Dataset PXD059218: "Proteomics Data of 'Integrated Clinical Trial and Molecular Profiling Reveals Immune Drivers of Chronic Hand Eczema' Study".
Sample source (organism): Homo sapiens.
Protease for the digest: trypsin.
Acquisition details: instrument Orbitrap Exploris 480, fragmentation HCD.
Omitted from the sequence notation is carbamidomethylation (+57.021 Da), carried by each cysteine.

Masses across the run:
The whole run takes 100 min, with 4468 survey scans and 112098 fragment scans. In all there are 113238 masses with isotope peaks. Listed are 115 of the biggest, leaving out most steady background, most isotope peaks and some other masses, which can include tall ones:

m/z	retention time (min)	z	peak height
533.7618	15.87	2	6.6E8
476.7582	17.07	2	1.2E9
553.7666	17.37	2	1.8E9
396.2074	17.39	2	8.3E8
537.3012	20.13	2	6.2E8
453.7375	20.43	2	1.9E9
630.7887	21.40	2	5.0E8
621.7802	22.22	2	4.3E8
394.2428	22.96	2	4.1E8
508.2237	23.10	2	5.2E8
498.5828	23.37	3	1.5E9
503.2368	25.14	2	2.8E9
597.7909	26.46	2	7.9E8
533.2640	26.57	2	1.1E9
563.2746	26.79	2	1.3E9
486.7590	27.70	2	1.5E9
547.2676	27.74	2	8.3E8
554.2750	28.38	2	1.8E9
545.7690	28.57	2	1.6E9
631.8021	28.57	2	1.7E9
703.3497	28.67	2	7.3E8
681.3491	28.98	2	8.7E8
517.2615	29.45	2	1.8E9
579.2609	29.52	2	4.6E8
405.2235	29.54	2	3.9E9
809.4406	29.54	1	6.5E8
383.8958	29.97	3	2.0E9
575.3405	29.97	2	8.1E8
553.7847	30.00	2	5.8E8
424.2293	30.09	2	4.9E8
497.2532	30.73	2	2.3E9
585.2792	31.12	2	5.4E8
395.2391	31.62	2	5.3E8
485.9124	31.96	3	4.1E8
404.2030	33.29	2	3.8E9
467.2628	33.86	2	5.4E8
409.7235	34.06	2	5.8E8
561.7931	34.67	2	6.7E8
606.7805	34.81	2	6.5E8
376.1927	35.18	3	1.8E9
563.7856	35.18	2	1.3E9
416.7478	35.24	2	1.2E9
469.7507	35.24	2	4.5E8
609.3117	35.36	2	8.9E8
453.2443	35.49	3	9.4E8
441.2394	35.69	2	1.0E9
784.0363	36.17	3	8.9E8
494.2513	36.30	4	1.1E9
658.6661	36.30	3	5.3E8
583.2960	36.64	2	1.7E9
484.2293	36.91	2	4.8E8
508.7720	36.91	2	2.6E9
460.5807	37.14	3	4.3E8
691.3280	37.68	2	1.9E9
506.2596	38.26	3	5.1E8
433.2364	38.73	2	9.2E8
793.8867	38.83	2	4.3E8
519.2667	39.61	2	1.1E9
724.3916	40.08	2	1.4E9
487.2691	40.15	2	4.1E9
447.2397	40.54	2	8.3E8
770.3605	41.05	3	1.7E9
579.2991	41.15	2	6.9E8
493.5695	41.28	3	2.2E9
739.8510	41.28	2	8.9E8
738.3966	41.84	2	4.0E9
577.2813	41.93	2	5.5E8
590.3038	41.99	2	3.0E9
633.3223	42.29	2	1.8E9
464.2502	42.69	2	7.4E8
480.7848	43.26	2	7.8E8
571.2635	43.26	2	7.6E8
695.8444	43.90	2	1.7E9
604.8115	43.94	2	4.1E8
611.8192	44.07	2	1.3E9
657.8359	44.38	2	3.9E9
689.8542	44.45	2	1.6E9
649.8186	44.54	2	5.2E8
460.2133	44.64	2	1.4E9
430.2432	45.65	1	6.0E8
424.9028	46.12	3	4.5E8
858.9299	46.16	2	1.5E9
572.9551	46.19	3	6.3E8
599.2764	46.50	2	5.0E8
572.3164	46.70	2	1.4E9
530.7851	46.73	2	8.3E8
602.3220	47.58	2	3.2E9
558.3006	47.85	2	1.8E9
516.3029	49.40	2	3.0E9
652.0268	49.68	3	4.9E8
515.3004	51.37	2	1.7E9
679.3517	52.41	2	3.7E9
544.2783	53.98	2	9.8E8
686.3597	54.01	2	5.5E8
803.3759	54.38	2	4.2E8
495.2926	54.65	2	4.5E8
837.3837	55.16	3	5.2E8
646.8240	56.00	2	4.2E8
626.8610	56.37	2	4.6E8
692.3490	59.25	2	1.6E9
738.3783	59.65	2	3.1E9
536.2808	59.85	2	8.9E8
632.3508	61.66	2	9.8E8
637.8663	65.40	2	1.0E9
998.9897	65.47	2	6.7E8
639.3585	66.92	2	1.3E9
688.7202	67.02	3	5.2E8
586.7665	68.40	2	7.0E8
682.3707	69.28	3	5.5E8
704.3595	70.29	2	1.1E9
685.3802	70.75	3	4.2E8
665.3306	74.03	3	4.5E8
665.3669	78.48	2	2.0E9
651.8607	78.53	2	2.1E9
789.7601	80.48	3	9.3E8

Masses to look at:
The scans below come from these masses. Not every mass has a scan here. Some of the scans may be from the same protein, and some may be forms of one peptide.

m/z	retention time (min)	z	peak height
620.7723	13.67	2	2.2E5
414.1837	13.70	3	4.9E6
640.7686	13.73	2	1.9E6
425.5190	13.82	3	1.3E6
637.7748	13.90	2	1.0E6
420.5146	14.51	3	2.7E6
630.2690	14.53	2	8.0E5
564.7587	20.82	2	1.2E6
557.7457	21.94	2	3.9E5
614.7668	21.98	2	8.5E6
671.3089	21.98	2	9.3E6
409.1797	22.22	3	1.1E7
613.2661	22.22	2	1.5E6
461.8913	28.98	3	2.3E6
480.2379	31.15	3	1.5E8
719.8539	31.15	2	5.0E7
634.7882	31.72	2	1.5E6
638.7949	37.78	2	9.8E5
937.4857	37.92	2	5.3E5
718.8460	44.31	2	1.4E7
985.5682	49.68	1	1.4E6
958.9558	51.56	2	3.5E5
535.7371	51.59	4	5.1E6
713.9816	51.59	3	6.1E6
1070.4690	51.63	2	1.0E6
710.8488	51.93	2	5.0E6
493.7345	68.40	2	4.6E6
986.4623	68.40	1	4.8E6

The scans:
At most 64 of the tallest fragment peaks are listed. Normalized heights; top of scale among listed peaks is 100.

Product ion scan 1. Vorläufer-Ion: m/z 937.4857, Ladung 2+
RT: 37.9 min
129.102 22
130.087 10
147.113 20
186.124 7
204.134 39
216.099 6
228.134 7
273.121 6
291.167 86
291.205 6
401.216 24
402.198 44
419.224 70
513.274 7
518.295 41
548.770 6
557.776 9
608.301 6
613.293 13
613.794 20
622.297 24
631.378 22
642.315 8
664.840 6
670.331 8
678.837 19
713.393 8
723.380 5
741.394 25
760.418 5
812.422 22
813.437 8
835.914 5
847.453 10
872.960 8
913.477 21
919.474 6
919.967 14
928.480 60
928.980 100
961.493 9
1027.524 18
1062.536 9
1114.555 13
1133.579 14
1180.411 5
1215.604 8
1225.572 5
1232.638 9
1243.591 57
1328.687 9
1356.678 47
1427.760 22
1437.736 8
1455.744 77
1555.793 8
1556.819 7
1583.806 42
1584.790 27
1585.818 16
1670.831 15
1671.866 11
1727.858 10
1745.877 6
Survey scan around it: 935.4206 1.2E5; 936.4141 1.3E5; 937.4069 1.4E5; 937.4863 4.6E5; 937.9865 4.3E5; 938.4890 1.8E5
Hits:
  ELNREVATNSELVQSGK (prob. 99%)
Annotated peaks: 129.10 y1-H2O, 130.09 y1-NH3, 147.11 y1, 186.12 y2-H2O, 204.13 y2, 216.10 TN internal, 228.13 LN internal, 273.12 QSG internal, 291.17 y3, 401.22 y4-H2O, 402.20 y4-NH3, 419.22 y4, 513.27 b4, 518.30 y5, 548.77 b10-H2O^2, 557.78 b10^2, 613.29 b11-H2O^2, 613.79 b11-NH3^2, 622.30 b11^2, 631.38 y6, 642.32 b5, 670.33 b12-NH3^2, 678.84 b12^2, 713.39 a6, 723.38 b6-H2O, 741.39 b6, 760.42 y7, 812.42 b7, 835.91 b15^2, 847.45 y8, 872.96 y16^2, 913.48 b8, 928.48 precursor-H2O^2, 928.98 precursor-NH3^2, 961.49 y9, 1027.52 b9, 1062.54 y10, 1114.56 b10, 1133.58 y11, 1215.60 y12-NH3, 1225.57 b11-H2O, 1232.64 y12, 1243.59 b11, 1328.69 a12, 1356.68 b12, 1437.74 b13-H2O, 1455.74 b13, 1583.81 b14, 1670.83 b15, 1727.86 b16

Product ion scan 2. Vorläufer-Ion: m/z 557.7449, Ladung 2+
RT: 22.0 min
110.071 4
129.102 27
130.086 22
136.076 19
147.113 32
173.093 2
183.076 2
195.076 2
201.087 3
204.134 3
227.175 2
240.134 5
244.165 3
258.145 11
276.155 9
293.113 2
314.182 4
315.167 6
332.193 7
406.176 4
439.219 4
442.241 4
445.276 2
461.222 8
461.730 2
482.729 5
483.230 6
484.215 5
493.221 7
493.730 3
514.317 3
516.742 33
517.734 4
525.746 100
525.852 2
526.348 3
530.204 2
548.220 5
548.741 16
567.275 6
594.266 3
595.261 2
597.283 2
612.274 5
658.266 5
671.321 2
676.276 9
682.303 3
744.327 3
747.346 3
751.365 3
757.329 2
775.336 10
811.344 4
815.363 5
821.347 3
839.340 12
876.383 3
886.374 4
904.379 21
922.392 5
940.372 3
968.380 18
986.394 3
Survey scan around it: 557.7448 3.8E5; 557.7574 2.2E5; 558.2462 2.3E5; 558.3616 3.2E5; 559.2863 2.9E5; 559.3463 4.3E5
Hits:
  EM(ox)RDQYEK (prob. 99%)
Annotated peaks: 129.10 y1-H2O, 130.09 y1-NH3, 136.08 imm Y, 147.11 y1, 258.15 y2-H2O, 276.16 y2, 439.22 y3, 461.22 y7-CH4SO^2, 484.22 y7-H2O^2, 493.22 y7^2, 525.75 precursor-CH4SO^2, 530.20 b4-H2O, 548.22 b4, 548.74 precursor-H2O^2, 567.28 y4, 612.27 b5-CH4SO, 658.27 b5-H2O, 676.28 b5, 682.30 y5, 775.34 b6-CH4SO, 811.34 a6, 839.34 b6, 904.38 b7-CH4SO, 968.38 b7

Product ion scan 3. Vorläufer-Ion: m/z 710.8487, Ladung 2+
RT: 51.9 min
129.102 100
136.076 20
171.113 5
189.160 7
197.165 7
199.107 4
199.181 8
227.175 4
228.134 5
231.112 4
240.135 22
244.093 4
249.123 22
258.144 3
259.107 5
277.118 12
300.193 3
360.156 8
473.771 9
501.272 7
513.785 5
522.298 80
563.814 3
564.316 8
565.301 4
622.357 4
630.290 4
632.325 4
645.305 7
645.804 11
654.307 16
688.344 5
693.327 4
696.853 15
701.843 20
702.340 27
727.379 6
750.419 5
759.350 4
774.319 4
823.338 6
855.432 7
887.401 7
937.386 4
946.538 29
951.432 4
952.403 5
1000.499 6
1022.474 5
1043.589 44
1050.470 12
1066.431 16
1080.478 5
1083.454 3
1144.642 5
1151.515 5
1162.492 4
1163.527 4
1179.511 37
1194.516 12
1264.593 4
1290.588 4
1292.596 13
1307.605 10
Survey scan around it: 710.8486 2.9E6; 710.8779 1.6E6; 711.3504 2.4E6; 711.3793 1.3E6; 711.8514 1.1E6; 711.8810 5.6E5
Hits: no peptide assigned

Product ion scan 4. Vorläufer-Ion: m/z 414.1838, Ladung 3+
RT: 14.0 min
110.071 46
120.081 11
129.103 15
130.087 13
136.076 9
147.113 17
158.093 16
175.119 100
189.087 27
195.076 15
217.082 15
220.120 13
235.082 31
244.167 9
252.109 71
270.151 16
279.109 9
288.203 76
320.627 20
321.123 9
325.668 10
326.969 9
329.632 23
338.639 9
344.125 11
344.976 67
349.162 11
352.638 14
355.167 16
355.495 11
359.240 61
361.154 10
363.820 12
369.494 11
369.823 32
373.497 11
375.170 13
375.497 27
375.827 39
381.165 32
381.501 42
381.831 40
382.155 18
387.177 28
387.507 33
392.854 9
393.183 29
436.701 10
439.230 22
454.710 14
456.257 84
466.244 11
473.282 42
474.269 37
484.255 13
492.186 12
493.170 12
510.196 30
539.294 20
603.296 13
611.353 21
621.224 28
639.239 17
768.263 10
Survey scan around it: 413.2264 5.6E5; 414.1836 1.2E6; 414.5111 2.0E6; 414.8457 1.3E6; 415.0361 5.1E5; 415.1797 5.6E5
Hits:
  NHEEE(-h2o)M(ox)NALR (prob. 65%)
  NHE(-h2o)EEM(ox)NALR (prob. 10%)
  NHEE(-h2o)EM(ox)NALR (prob. 10%)
The peaks do not settle the modification site.
Annotated peaks for the leading candidate: 110.07 imm H, 158.09 y1-NH3, 175.12 y1, 235.08 b2-NH3, 252.11 b2, 288.20 y2, 359.24 y3, 392.85 precursor-CH4SO^3, 456.26 y4-NH3, 473.28 y4, 492.19 b4-H2O, 493.17 b4-NH3, 510.20 b4, 603.30 y5-NH3, 621.22 b5, 768.26 b6

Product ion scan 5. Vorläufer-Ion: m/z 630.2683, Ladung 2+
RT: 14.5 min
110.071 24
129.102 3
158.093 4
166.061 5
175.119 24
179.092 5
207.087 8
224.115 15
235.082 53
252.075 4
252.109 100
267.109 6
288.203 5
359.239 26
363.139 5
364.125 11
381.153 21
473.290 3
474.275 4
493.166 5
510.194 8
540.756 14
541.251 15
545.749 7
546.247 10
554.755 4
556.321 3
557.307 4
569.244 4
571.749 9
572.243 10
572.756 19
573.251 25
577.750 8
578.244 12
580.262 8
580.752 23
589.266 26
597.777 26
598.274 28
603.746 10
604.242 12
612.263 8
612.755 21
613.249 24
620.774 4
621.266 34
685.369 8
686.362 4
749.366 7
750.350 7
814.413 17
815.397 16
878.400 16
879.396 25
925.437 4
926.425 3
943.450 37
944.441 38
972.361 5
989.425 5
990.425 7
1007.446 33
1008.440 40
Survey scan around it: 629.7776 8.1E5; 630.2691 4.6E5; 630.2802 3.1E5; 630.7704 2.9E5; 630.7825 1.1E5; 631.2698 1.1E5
Hits:
  NHEEEM(ox)N(deam)ALR (prob. 98%)
Annotated peaks: 110.07 imm H, 158.09 y1-NH3, 175.12 y1, 224.12 a2, 235.08 b2-NH3, 252.11 b2, 267.11 HE internal, 288.20 y2, 359.24 y3, 363.14 b3-H2O, 364.13 b3-NH3, 381.15 b3, 474.28 y4, 493.17 b4-NH3, 510.19 b4, 541.25 y9-CH4SO^2, 557.31 y5-CH4SO, 573.25 y9^2, 598.27 precursor-CH4SO^2, 621.27 precursor-H2O^2, 750.35 y6, 815.40 y7-CH4SO, 879.40 y7, 944.44 y8-CH4SO, 990.43 y8-H2O, 1008.44 y8

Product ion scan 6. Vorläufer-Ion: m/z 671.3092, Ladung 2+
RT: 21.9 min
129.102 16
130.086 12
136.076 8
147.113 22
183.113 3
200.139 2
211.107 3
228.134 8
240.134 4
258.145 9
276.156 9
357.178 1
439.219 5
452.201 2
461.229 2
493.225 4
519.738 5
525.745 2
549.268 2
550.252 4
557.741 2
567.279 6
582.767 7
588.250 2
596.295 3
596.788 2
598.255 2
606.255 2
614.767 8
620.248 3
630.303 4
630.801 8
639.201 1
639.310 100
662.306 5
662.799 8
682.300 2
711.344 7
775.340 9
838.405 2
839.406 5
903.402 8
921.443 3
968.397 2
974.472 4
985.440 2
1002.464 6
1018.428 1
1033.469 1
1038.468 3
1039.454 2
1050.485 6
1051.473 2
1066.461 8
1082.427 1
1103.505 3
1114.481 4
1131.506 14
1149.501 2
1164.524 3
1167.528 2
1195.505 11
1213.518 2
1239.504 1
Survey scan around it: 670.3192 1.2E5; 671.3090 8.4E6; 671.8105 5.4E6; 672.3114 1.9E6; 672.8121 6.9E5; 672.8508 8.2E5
Against scan 2, this peptide measures about 227.13 Da heavier. Recurring here: that scan's y1, y2, y3, y4, y5 and y7^2. Shifted by that mass: that scan's b4 to 775.34 (b6 here), b5 to 903.40 (b7 here), b6 to 1066.46 (b8 here), b7 to 1195.51 (b9 here).
Hits:
  LNEM(ox)RDQYEK (prob. 99%)
Annotated peaks: 129.10 y1-H2O, 130.09 y1-NH3, 136.08 imm Y, 147.11 y1, 200.14 a2, 211.11 b2-NH3, 228.13 b2, 258.15 y2-H2O, 276.16 y2, 357.18 b3, 439.22 y3, 452.20 b7^2, 461.23 y7-CH4SO^2, 493.23 y7^2, 525.75 y8-CH4SO^2, 549.27 y4-H2O, 550.25 y4-NH3, 557.74 y8^2, 567.28 y4, 582.77 y9-CH4SO^2, 598.26 b9^2, 606.26 y9-NH3^2, 614.77 y9^2, 639.31 precursor-CH4SO^2, 662.31 precursor-H2O^2, 662.80 precursor-NH3^2, 682.30 y5, 711.34 b6-CH4SO, 775.34 b6, 838.41 y6, 839.41 b7-CH4SO, 903.40 b7, 921.44 y7-CH4SO, 985.44 y7, 1002.46 b8-CH4SO, 1038.47 a8, 1050.49 y8-CH4SO, 1066.46 b8, 1114.48 y8, 1131.51 b9-CH4SO, 1164.52 y9-CH4SO, 1195.51 b9

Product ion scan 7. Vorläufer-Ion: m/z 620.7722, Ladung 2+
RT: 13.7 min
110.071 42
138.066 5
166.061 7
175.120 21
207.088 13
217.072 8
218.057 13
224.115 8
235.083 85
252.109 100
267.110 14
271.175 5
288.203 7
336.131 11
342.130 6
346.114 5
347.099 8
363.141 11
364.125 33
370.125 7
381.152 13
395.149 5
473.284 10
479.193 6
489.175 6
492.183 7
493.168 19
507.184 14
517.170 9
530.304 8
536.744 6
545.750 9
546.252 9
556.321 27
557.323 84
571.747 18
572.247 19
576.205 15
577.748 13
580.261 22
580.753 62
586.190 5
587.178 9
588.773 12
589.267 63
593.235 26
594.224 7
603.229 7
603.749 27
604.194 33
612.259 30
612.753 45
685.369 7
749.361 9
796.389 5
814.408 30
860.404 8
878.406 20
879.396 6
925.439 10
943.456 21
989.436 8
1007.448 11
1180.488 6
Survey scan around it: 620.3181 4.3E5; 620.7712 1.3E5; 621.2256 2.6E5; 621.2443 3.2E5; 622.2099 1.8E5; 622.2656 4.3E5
Against scan 5, the neutral mass is about 18.99 Da lighter. The peaks in common include that scan's b2, y1 and y2. Shifted by that mass: scan 5's y8 to 989.44.
Hits:
  NHE(-h2o)EEM(ox)NALR (prob. 60%)
  NHEE(-h2o)EM(ox)NALR (prob. 30%)
The peaks do not settle the modification site.
Annotated peaks for the leading candidate: 110.07 imm H, 175.12 y1, 224.12 a2, 235.08 b2-NH3, 252.11 b2, 271.18 y2-NH3, 288.20 y2, 346.11 b3-NH3, 363.14 b3, 370.13 E(-h2o)EE internal, 473.28 y4, 492.18 b4, 507.18 HE(-h2o)EE internal, 556.32 y5-CH4SO, 588.77 precursor-CH4SO^2, 604.19 b5-NH3, 612.26 precursor-NH3^2, 749.36 y6, 814.41 y7-CH4SO, 878.41 y7, 925.44 y8-CH4SO, 989.44 y8

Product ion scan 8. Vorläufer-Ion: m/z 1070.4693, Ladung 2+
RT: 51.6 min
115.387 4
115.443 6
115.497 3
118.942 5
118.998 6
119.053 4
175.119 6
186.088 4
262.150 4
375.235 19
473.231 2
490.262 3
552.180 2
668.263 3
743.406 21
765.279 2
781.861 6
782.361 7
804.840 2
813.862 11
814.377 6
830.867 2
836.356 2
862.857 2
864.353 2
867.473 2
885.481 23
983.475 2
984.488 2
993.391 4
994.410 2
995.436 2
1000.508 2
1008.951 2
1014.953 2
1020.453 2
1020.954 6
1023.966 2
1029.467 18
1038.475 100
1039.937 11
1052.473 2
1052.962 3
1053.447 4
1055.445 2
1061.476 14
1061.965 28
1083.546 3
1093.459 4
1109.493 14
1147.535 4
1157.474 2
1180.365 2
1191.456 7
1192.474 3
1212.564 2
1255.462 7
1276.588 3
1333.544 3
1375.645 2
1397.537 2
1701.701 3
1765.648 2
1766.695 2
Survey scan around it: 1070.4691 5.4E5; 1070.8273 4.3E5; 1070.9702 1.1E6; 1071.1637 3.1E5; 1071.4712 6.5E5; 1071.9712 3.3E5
Hits:
  GQVGGDVNVEM(ox)DAAPGVDLSR with a calcium ion in place of two protons (+37.947 Da); the site is not settled (prob. 90%)
Annotated peaks: 175.12 y1, 186.09 b2, 262.15 y2, 375.24 y3, 473.23 y4-NH3, 490.26 y4, 552.18 b6, 743.41 y7, 765.28 b8, 836.36 a9, 862.86 y16-NH3^2, 864.35 b9, 867.47 y9-H2O, 885.48 y9, 983.48 y10-NH3, 993.39 b10, 1000.51 y10, 1038.48 precursor-CH4SO^2, 1061.48 precursor-H2O^2, 1061.97 precursor-NH3^2, 1083.55 y11-CH4SO, 1147.54 y11, 1191.46 b12-CH4SO, 1255.46 b12, 1276.59 y12, 1375.65 y13, 1397.54 b14, 1701.70 b18-CH4SO

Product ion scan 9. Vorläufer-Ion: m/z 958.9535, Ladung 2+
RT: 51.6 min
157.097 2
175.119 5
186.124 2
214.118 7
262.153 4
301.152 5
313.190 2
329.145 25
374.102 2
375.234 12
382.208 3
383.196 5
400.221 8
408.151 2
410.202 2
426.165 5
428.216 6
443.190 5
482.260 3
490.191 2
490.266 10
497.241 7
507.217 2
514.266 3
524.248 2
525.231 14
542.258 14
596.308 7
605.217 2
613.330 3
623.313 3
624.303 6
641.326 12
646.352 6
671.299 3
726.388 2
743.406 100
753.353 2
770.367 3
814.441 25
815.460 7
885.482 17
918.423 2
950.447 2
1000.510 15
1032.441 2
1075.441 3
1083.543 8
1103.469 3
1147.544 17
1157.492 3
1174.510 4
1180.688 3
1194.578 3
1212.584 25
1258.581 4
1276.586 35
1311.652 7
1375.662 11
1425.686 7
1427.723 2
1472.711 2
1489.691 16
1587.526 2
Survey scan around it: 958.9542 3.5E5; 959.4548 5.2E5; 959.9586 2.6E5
Against scan 8, this peptide measures about 223.03 Da lighter. Recurring here: scan 8's y3, y4, y7, y9, y10, y11, y12 and y13. Moved by the same mass: scan 8's b6 to 329.15 (b4 here), b8 to 542.26 (b6 here), b9 to 641.33 (b7 here), b10 to 770.37 (b8 here), b12 to 1032.44 (b10 here).
Hits:
  VGGDVNVEM(ox)DAAPGVDLSR (prob. 99%)
Annotated peaks: 157.10 b2, 175.12 y1, 186.12 a3, 214.12 b3, 262.15 y2, 301.15 a4, 313.19 VNV internal, 329.15 b4, 375.23 y3, 400.22 a5, 410.20 b5-H2O, 428.22 b5, 482.26 PGVDL internal, 490.27 y4, 514.27 a6, 524.25 b6-H2O, 525.23 b6-NH3, 542.26 b6, 613.33 a7, 623.31 b7-H2O, 624.30 b7-NH3, 641.33 b7, 646.35 y6, 726.39 y7-NH3, 743.41 y7, 753.35 b8-NH3, 770.37 b8, 814.44 y8, 885.48 y9, 950.45 precursor-NH3^2, 1000.51 y10, 1032.44 b10, 1083.54 y11-CH4SO, 1103.47 b11, 1147.54 y11, 1157.49 b12-NH3, 1174.51 b12, 1212.58 y12-CH4SO, 1258.58 y12-H2O, 1276.59 y12, 1311.65 y13-CH4SO, 1375.66 y13, 1489.69 y14

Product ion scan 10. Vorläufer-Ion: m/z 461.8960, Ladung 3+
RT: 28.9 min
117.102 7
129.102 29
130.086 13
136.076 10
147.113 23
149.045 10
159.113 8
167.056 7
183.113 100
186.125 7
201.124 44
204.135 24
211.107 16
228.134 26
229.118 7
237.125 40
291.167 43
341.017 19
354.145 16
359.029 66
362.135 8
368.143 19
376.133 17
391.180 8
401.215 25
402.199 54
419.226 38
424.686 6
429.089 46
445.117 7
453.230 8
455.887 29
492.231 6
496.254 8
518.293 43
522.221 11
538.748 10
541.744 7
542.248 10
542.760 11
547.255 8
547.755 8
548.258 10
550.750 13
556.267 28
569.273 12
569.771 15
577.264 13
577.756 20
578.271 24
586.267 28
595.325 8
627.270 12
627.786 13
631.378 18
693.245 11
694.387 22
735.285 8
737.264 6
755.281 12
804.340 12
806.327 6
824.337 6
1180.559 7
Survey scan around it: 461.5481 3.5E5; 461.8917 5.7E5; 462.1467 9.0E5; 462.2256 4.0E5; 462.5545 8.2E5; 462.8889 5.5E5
Against scan 1, this peptide measures about 490.29 Da lighter. Shared peaks include scan 1's y1, y2, y3, y4, y5 and y6. Shifted by that mass: that scan's b15 to 1180.56 (b11 here).
Hits:
  EVATNSELVQSGK with a sodium ion in place of a proton (+21.982 Da) (unlocalised) (prob. 90%)
Annotated peaks: 129.10 y1-H2O, 130.09 y1-NH3, 147.11 y1, 186.13 y2-H2O, 201.12 a2, 204.14 y2, 211.11 b2-H2O, 229.12 b2, 291.17 y3, 401.22 y4-H2O, 402.20 y4-NH3, 419.23 y4, 455.89 precursor-H2O^3, 518.29 y5, 542.76 y10^2, 569.27 y11-H2O^2, 569.77 y11-NH3^2, 631.38 y6, 735.29 b7-H2O, 1180.56 b11

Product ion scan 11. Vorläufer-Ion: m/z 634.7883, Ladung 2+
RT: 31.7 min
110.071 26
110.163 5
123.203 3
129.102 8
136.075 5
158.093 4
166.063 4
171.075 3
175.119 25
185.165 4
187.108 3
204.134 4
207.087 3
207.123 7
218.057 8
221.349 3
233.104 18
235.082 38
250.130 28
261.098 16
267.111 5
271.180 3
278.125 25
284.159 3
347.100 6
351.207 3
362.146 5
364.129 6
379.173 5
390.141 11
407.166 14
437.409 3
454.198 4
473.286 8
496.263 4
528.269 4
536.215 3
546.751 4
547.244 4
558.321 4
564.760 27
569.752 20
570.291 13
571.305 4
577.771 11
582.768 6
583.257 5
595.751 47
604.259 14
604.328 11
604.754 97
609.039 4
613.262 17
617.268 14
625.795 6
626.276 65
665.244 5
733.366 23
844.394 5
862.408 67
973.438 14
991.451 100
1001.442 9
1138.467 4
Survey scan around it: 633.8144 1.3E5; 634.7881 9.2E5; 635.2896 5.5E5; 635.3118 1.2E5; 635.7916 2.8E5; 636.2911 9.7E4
Hits:
  (+26)-NHEEEMNALR (prob. 80%)
Annotated peaks: 110.07 imm H, 158.09 y1-NH3, 175.12 y1, 250.13 a2, 261.10 b2-NH3, 267.11 HE internal, 271.18 y2-NH3, 278.13 b2, 379.17 a3, 390.14 b3-NH3, 407.17 b3, 473.29 y4, 536.22 b4, 564.76 y9^2, 604.33 y5, 626.28 precursor-NH3^2, 665.24 b5, 733.37 y6, 844.39 y7-H2O, 862.41 y7, 973.44 y8-H2O, 991.45 y8

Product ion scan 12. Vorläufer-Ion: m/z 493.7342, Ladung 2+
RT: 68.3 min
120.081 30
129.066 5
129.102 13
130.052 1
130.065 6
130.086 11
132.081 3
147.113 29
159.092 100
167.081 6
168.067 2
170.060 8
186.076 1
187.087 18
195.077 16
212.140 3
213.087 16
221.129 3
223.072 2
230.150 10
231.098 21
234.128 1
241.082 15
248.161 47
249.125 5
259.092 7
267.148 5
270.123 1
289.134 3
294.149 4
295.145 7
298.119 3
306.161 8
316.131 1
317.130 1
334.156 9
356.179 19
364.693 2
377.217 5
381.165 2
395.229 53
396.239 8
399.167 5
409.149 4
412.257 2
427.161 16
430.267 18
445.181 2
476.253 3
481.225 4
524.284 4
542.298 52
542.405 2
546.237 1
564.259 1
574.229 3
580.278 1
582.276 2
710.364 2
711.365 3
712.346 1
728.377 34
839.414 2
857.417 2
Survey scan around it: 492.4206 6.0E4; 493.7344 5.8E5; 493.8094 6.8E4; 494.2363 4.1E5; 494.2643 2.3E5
Hits:
  EEWFFTK (prob. 99%)
Annotated peaks: 120.08 imm F, 129.10 y1-H2O, 130.09 y1-NH3, 147.11 y1, 159.09 imm W, 221.13 FT-CO internal, 230.15 y2-H2O, 231.10 a2, 241.08 b2-H2O, 248.16 y2, 249.13 FT internal, 259.09 b2, 267.15 FF-CO internal, 295.15 FF internal, 298.12 EW-H2O internal, 306.16 WF-CO internal, 316.13 EW internal, 334.16 WF internal, 356.18 y5-NH3^2, 364.69 y5^2, 377.22 y3-H2O, 395.23 y3, 427.16 b3-H2O, 481.23 WFF internal, 524.28 y4-H2O, 542.30 y4, 574.23 b4-H2O, 582.28 WFFT internal, 710.36 y5-H2O, 728.38 y5, 839.41 y6-H2O, 857.42 y6

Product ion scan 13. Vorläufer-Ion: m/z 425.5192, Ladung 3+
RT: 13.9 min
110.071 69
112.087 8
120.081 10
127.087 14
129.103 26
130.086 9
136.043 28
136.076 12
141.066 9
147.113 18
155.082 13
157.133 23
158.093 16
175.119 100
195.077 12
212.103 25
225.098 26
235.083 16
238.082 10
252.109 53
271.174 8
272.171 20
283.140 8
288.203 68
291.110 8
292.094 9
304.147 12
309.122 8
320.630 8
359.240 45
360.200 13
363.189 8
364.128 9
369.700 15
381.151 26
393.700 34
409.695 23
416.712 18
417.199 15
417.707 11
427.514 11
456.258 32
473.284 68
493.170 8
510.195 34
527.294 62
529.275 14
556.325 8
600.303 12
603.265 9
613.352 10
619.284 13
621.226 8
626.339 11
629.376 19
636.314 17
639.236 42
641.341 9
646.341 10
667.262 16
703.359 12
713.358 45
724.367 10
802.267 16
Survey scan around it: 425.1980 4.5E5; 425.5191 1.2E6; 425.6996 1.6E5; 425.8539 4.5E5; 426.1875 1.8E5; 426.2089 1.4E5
Against scan 5, this peptide measures about 15.01 Da heavier. The peaks in common include that scan's b2, b3, b4, y1, y2 and y3.
Hits:
  NHEEEM(diox)NALR (prob. 90%)
Annotated peaks: 110.07 imm H, 112.09 imm R-NH3, 158.09 y1-NH3, 175.12 y1, 235.08 b2-NH3, 252.11 b2, 271.17 y2-NH3, 288.20 y2, 359.24 y3, 364.13 b3-NH3, 381.15 b3, 456.26 y4-NH3, 473.28 y4, 493.17 b4-NH3, 510.20 b4, 619.28 y5-NH3, 621.23 b5-H2O, 636.31 y5, 639.24 b5, 802.27 b6

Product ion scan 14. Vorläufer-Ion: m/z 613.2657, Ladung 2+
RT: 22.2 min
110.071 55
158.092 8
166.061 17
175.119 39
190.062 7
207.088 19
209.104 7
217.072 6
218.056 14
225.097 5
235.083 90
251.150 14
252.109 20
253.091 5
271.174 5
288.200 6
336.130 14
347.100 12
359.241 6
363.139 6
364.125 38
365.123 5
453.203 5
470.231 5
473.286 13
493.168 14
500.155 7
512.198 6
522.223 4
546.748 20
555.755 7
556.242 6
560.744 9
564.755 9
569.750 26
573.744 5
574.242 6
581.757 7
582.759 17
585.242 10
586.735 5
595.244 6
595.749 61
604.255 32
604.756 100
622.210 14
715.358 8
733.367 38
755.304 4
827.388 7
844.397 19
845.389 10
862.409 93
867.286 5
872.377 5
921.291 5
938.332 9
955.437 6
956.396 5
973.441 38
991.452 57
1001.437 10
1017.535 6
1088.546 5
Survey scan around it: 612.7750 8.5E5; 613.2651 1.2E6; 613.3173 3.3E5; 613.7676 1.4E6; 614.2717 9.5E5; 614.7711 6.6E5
Compared with scan 13, the neutral mass is about 49.02 Da lighter. Recurring here: scan 13's y1, y2, y3 and y4.
Hits:
  N(-nh3)HEEEMNALR (prob. 85%)
Annotated peaks: 110.07 imm H, 158.09 y1-NH3, 175.12 y1, 207.09 a2, 217.07 b2-H2O, 218.06 b2-NH3, 235.08 b2, 271.17 y2-NH3, 288.20 y2, 336.13 a3, 347.10 b3-NH3, 359.24 y3, 364.13 b3, 473.29 y4, 493.17 b4, 555.76 y9-H2O^2, 556.24 y9-NH3^2, 564.76 y9^2, 604.76 precursor-NH3^2, 622.21 b5, 715.36 y6-H2O, 733.37 y6, 844.40 y7-H2O, 845.39 y7-NH3, 862.41 y7, 938.33 b8, 973.44 y8-H2O, 991.45 y8

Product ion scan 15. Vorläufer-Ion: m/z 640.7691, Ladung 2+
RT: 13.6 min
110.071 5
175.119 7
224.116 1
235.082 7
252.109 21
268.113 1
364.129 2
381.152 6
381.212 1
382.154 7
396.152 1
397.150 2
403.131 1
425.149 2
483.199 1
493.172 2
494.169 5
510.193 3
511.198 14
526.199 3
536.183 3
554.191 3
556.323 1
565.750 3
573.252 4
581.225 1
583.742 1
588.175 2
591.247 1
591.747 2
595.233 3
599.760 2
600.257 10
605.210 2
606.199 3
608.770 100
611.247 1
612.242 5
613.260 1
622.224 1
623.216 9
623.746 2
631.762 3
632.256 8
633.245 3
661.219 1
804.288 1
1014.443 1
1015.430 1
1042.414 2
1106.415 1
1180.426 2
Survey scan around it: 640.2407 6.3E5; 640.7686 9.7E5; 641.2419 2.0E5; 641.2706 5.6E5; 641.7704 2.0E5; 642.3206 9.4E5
Against scan 5, the neutral mass is about 21.00 Da heavier. Shared peaks include scan 5's b2, b3, b4 and y1. Moved by the same mass, divided by the ion's charge: that scan's y9^2 to 583.74.
Hits:
  NHEEEM(ox)NALR + a sodium ion in place of a proton (+21.982 Da) (site open) (prob. 90%)
Annotated peaks: 110.07 imm H, 175.12 y1, 224.12 a2, 235.08 b2-NH3, 252.11 b2, 364.13 b3-NH3, 381.15 b3, 396.15 HEE internal, 493.17 b4-NH3, 510.19 b4, 556.32 y5-CH4SO, 583.74 y9^2, 608.77 precursor-CH4SO^2, 631.76 precursor-H2O^2, 632.26 precursor-NH3^2, 661.22 b5, 1042.41 b9-CH4SO, 1106.42 b9

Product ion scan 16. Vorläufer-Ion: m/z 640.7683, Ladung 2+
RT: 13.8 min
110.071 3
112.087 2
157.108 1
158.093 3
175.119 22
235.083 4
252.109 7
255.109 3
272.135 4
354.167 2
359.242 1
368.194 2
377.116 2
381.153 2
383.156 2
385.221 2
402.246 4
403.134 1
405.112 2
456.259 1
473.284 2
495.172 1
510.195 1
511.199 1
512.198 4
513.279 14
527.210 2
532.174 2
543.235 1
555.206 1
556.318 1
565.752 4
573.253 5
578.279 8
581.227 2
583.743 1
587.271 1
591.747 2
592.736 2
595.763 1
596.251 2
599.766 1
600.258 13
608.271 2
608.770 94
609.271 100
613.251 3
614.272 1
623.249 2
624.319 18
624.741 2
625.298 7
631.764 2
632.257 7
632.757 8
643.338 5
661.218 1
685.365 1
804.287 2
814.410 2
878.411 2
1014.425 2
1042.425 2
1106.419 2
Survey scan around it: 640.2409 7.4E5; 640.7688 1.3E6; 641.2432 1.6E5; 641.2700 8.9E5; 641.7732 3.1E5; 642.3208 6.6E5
The same precursor as scan 15 and at about the same time. A modification may sit on another residue here, which would move the fragments between the two sites. The peaks in common include that scan's b2, b5, b9, y1 and y9^2.
Hits:
  NHEEEM(ox)NALR plus a sodium ion in place of a proton (+21.982 Da), site not determined (prob. 90%)
Annotated peaks: 110.07 imm H, 112.09 imm R-NH3, 157.11 y1-H2O, 158.09 y1-NH3, 175.12 y1, 235.08 b2-NH3, 252.11 b2, 359.24 y3, 403.13 b3, 456.26 y4-NH3, 473.28 y4, 532.17 b4, 556.32 y5-CH4SO, 583.74 y9^2, 608.77 precursor-CH4SO^2, 609.27 precursor-CH4SO^2 M+1, 631.76 precursor-H2O^2, 632.26 precursor-NH3^2, 632.76 precursor-NH3^2 M+1, 661.22 b5, 685.37 y6-CH4SO, 814.41 y7-CH4SO, 878.41 y7, 1042.43 b9-CH4SO, 1106.42 b9

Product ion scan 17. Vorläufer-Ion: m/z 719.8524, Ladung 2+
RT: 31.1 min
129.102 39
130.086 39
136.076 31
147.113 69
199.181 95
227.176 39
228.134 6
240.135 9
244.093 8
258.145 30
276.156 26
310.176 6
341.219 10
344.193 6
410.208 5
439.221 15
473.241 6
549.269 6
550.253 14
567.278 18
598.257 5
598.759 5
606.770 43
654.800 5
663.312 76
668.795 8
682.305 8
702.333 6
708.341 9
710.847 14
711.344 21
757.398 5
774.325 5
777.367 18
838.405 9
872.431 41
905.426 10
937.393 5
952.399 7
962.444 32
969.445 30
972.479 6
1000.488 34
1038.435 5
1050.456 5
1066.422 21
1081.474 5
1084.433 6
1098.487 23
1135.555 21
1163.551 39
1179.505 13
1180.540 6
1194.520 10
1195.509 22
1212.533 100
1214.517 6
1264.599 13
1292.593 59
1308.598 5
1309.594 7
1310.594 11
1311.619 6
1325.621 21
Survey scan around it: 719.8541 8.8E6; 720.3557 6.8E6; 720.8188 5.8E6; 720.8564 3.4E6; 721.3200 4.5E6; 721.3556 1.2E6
Compared with scan 6, this peptide measures about 97.09 Da heavier. The peaks in common include that scan's y1, y2, y3, y4, y5 and y6. Moved by the same mass, divided by the ion's charge: that scan's b6 to 872.43 (b7 here), b7 to 1000.49 (b8 here), b8 to 1163.55 (b9 here), b9 to 1292.59 (b10 here), y9^2 to 663.31 (y10^2 here).
Hits:
  ILNEMRDQYEK (prob. 99%)
Annotated peaks: 129.10 y1-H2O, 130.09 y1-NH3, 136.08 imm Y, 147.11 y1, 199.18 a2, 227.18 b2, 228.13 LN internal, 244.09 NE internal, 258.15 y2-H2O, 276.16 y2, 341.22 b3, 439.22 y3, 549.27 y4-H2O, 550.25 y4-NH3, 567.28 y4, 598.26 y9-NH3^2, 598.76 y9-NH3^2 M+1, 606.77 y9^2, 654.80 y10-NH3^2, 663.31 y10^2, 682.31 y5, 710.85 precursor-H2O^2, 711.34 precursor-NH3^2, 757.40 b6, 838.41 y6, 872.43 b7, 969.45 y7, 1000.49 b8, 1098.49 y8, 1135.56 a9, 1163.55 b9, 1194.52 y9-H2O, 1195.51 y9-NH3, 1212.53 y9, 1264.60 a10, 1292.59 b10, 1308.60 y10-NH3, 1309.59 y10-NH3 M+1, 1310.59 y10-NH3 M+2, 1325.62 y10

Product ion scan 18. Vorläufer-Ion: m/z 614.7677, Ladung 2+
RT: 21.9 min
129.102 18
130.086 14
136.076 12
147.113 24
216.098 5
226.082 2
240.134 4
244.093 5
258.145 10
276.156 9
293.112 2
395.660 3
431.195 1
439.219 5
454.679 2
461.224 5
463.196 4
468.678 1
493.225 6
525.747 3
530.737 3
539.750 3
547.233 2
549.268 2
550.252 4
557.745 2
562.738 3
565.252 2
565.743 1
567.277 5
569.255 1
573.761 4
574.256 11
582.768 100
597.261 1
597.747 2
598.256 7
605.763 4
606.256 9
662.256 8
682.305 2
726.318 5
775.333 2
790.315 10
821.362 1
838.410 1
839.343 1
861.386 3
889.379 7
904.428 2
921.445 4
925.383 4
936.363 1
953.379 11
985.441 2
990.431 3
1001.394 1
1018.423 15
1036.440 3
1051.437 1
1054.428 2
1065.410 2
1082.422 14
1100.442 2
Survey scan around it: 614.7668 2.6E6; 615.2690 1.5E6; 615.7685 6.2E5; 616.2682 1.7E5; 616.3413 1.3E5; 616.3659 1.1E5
Against scan 6, this peptide measures about 113.08 Da lighter. The two peak together, so the shorter may have broken off the longer in the ion source. Shared peaks include that scan's y2, y3, y4, y5, y6, y7, y7^2 and y8^2. Moved by the same mass, divided by the ion's charge: scan 6's b3 to 244.09 (b2 here), b6 to 662.26 (b5 here), b7 to 790.32 (b6 here), b7^2 to 395.66 (b6^2 here), b8 to 953.38 (b7 here).
Hits:
  NEM(ox)RDQYEK (prob. 99%)
Annotated peaks: 129.10 y1-H2O, 130.09 y1-NH3, 136.08 imm Y, 147.11 y1, 216.10 a2, 226.08 b2-H2O, 244.09 b2, 258.15 y2-H2O, 276.16 y2, 293.11 YE internal, 395.66 b6^2, 439.22 y3, 461.22 y7-CH4SO^2, 468.68 b7-NH3^2, 493.23 y7^2, 525.75 y8-CH4SO^2, 547.23 b4, 549.27 y4-H2O, 550.25 y4-NH3, 557.75 y8^2, 567.28 y4, 582.77 precursor-CH4SO^2, 598.26 b5-CH4SO, 605.76 precursor-H2O^2, 606.26 precursor-NH3^2, 662.26 b5, 682.31 y5, 726.32 b6-CH4SO, 790.32 b6, 838.41 y6, 889.38 b7-CH4SO, 921.45 y7-CH4SO, 925.38 a7, 953.38 b7, 985.44 y7, 1018.42 b8-CH4SO, 1054.43 a8, 1082.42 b8

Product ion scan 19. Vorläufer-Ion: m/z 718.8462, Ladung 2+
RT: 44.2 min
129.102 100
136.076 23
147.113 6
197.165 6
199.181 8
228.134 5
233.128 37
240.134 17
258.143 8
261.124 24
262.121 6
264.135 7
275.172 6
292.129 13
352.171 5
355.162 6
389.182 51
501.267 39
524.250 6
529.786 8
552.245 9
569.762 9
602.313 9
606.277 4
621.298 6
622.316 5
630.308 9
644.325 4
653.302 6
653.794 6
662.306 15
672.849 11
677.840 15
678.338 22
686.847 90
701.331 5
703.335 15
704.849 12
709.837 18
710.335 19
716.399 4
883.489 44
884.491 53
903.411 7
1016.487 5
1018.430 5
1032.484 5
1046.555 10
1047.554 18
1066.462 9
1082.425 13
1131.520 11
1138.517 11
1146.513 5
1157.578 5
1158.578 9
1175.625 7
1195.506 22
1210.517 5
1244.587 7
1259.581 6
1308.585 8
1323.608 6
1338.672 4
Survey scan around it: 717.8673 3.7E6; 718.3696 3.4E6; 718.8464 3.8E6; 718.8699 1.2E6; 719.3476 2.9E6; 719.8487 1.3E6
Hits:
  ILNEM(ox)RDQYE(-h2o)K (prob. 35%)
Annotated peaks: 129.10 y1-H2O, 136.08 imm Y, 147.11 y1, 199.18 a2, 240.13 y2-H2O, 258.14 y2, 630.31 y10-CH4SO^2, 653.30 y10-H2O^2, 653.79 y10-NH3^2, 662.31 y10^2, 686.85 precursor-CH4SO^2, 709.84 precursor-H2O^2, 710.34 precursor-NH3^2, 1016.49 b8, 1032.48 y8-CH4SO, 1146.51 y9-CH4SO, 1210.52 y9, 1323.61 y10

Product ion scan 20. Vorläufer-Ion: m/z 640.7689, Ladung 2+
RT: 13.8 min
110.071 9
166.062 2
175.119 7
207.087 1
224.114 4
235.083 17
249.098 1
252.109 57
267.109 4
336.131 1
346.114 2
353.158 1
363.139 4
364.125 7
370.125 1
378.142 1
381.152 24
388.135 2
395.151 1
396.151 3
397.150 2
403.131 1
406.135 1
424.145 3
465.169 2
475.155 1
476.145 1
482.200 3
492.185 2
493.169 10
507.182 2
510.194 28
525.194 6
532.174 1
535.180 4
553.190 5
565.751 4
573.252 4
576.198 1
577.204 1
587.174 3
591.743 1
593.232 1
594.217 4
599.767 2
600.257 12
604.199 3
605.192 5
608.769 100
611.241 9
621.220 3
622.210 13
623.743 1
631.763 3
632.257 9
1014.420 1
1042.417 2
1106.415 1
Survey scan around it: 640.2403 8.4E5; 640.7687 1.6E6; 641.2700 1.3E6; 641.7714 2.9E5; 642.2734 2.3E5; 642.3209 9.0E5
Hits:
  NHEEEM(ox)NALR plus a sodium ion in place of a proton (+21.982 Da), site not determined (prob. 40%)
Annotated peaks: 110.07 imm H, 175.12 y1, 224.11 a2, 235.08 b2-NH3, 249.10 HE-H2O internal, 252.11 b2, 267.11 HE internal, 353.16 a3, 363.14 b3-H2O, 364.13 b3-NH3, 378.14 HEE-H2O internal, 381.15 b3, 396.15 HEE internal, 482.20 a4, 492.19 b4-H2O, 493.17 b4-NH3, 510.19 b4, 608.77 precursor-CH4SO^2, 631.76 precursor-H2O^2, 632.26 precursor-NH3^2, 1042.42 b9-CH4SO, 1106.42 b9

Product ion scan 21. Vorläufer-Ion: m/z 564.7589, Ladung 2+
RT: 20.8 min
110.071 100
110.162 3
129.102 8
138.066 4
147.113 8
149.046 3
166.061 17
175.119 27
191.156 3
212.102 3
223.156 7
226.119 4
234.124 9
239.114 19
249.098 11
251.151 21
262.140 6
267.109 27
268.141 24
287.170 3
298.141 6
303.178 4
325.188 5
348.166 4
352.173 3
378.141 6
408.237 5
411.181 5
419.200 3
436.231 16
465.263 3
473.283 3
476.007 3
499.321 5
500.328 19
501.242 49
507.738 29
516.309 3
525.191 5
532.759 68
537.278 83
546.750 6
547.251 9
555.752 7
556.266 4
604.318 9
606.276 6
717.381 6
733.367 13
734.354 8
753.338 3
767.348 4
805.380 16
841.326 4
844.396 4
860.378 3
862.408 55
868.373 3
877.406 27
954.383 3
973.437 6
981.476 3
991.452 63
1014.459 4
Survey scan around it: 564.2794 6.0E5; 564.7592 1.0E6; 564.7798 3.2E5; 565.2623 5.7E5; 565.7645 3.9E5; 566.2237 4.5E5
Relative to scan 14, the neutral mass is about 97.01 Da lighter. Recurring here: that scan's y1, y4, y6, y7 and y8. Moved by the same mass: scan 14's b3 to 267.11 (b2 here), b5 to 525.19 (b4 here).
Hits:
  HEEEMNALR (prob. 99%)
Annotated peaks: 110.07 imm H, 175.12 y1, 239.11 a2, 249.10 b2-H2O, 267.11 b2, 378.14 b3-H2O, 473.28 y4, 525.19 b4, 555.75 precursor-H2O^2, 604.32 y5, 733.37 y6, 844.40 y7-H2O, 862.41 y7, 973.44 y8-H2O, 991.45 y8

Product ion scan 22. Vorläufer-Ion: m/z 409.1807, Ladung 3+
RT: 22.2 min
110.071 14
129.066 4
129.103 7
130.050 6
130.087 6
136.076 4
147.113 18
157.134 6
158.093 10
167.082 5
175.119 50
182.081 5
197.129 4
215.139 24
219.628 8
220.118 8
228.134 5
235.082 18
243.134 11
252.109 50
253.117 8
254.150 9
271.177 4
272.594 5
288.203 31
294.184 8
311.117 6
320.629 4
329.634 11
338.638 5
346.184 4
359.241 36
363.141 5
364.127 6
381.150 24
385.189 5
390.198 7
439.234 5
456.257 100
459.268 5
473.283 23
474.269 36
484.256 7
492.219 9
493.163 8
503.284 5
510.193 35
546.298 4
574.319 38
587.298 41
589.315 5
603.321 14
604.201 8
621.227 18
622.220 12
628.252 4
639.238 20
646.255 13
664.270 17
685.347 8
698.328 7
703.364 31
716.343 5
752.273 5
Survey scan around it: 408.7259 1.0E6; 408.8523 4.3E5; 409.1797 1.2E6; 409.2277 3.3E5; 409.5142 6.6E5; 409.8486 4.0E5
Same neutral mass as scan 14, at another charge and at about the same time. A modification may sit on another residue here, which would move the fragments between the two sites. Shared peaks include scan 14's y1, y2 and y3.
Hits:
  NHEEEMN(-nh3)ALR (prob. 75%)
Annotated peaks: 110.07 imm H, 158.09 y1-NH3, 175.12 y1, 220.12 y4-NH3^2, 235.08 b2-NH3, 252.11 b2, 271.18 y2-NH3, 288.20 y2, 311.12 b5-H2O^2, 359.24 y3, 363.14 b3-H2O, 364.13 b3-NH3, 381.15 b3, 439.23 y4-NH3, 456.26 y4, 510.19 b4, 587.30 y5, 621.23 b5-H2O, 639.24 b5, 698.33 y6-H2O, 716.34 y6, 752.27 b6-H2O

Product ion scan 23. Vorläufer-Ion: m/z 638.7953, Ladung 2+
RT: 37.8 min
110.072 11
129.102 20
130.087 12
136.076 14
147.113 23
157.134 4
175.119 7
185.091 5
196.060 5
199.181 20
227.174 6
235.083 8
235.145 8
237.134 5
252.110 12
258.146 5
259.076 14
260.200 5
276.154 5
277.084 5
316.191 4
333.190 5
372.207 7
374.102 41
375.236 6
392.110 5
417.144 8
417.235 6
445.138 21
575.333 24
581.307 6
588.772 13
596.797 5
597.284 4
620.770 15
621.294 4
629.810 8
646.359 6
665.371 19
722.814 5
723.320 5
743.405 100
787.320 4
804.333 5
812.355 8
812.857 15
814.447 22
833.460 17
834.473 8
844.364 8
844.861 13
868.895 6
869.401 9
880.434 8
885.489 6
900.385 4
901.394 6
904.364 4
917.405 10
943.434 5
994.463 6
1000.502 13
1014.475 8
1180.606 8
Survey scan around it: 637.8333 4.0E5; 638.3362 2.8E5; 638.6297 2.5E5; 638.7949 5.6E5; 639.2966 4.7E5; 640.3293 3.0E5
Relative to scan 9, this peptide measures about 640.32 Da lighter. The peaks in common include that scan's y1, y3, y6, y7, y8, y9 and y10.
Hits:
  EM(ox)DAAPGVDLSR (prob. 99%)
Annotated peaks: 175.12 y1, 259.08 b2-H2O, 277.08 b2, 372.21 y7^2, 374.10 b3-H2O, 375.24 y3, 392.11 b3, 445.14 b4-H2O, 646.36 y6, 743.41 y7, 787.32 b8, 814.45 y8, 885.49 y9, 1000.50 y10

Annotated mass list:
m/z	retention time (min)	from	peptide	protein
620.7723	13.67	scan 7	NHE(-h2o)EEM(ox)NALR (site uncertain)	KRT14 (or a close relative)
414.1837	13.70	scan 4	NHEEE(-h2o)M(ox)NALR (site uncertain)	KRT14 (or a close relative)
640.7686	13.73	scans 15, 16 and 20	NHEEEM(ox)NALR with a sodium ion in place of a proton (+21.982 Da); the site is not settled	KRT14 (or a close relative)
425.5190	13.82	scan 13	NHEEEM(diox)NALR	KRT14 (or a close relative)
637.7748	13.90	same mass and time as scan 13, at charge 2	NHEEEM(diox)NALR	KRT14 (or a close relative)
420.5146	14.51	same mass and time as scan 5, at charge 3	NHEEEM(ox)N(deam)ALR	KRT14 (or a close relative)
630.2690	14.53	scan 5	NHEEEM(ox)N(deam)ALR	KRT14 (or a close relative)
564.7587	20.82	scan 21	HEEEMNALR	KRT14 (or a close relative)
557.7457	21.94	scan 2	EM(ox)RDQYEK	KRT14 (or a close relative)
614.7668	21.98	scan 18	NEM(ox)RDQYEK	KRT14 (or a close relative)
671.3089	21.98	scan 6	LNEM(ox)RDQYEK	KRT14 (or a close relative)
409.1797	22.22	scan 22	NHEEEMN(-nh3)ALR (uncertain)	KRT14 (or a close relative), if the peptide is right
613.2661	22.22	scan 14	N(-nh3)HEEEMNALR	KRT14 (or a close relative)
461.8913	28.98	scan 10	EVATNSELVQSGK, carrying a sodium ion in place of a proton (+21.982 Da) at an undetermined site	KRT14 (or a close relative)
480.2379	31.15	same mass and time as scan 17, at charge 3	ILNEMRDQYEK	KRT14 (or a close relative)
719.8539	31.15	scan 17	ILNEMRDQYEK	KRT14 (or a close relative)
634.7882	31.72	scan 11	(+26)-NHEEEMNALR (uncertain)	KRT14 (or a close relative), if the peptide is right
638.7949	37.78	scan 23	EM(ox)DAAPGVDLSR	KRT14 (or a close relative)
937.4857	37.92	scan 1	ELNREVATNSELVQSGK	KRT14 (or a close relative)
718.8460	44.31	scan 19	ILNEM(ox)RDQYE(-h2o)K (only a guess)	KRT14 (or a close relative), if the peptide is right
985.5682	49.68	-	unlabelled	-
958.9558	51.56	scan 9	VGGDVNVEM(ox)DAAPGVDLSR	KRT14 (or a close relative)
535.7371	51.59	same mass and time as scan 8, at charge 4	GQVGGDVNVEM(ox)DAAPGVDLSR + a calcium ion in place of two protons (+37.947 Da) (site open)	KRT14 (or a close relative)
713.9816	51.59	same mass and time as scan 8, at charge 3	GQVGGDVNVEM(ox)DAAPGVDLSR with a calcium ion in place of two protons (+37.947 Da); the site is not settled	KRT14 (or a close relative)
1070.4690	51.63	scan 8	GQVGGDVNVEM(ox)DAAPGVDLSR and a calcium ion in place of two protons (+37.947 Da), position not fixed by the fragments	KRT14 (or a close relative)
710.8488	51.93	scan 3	unlabelled	-
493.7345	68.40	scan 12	EEWFFTK	KRT14 (or a close relative)
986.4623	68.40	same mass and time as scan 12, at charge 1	EEWFFTK	KRT14 (or a close relative)

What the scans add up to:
- Scans 1, 2, 4, 5, 6, 7, 8, 9, 10, 12, 13, 14, 15, 16, 17, 18, 21 and 23: 12 peptides of Keratin, type I cytoskeletal 14 (KRT14, P02533). These scans cover residues 252-293, 303-309 and 312-328 of its 472 residues. 9 of the peptides could also come from a close relative. Scans 11, 19, 20 and 22 may belong here too.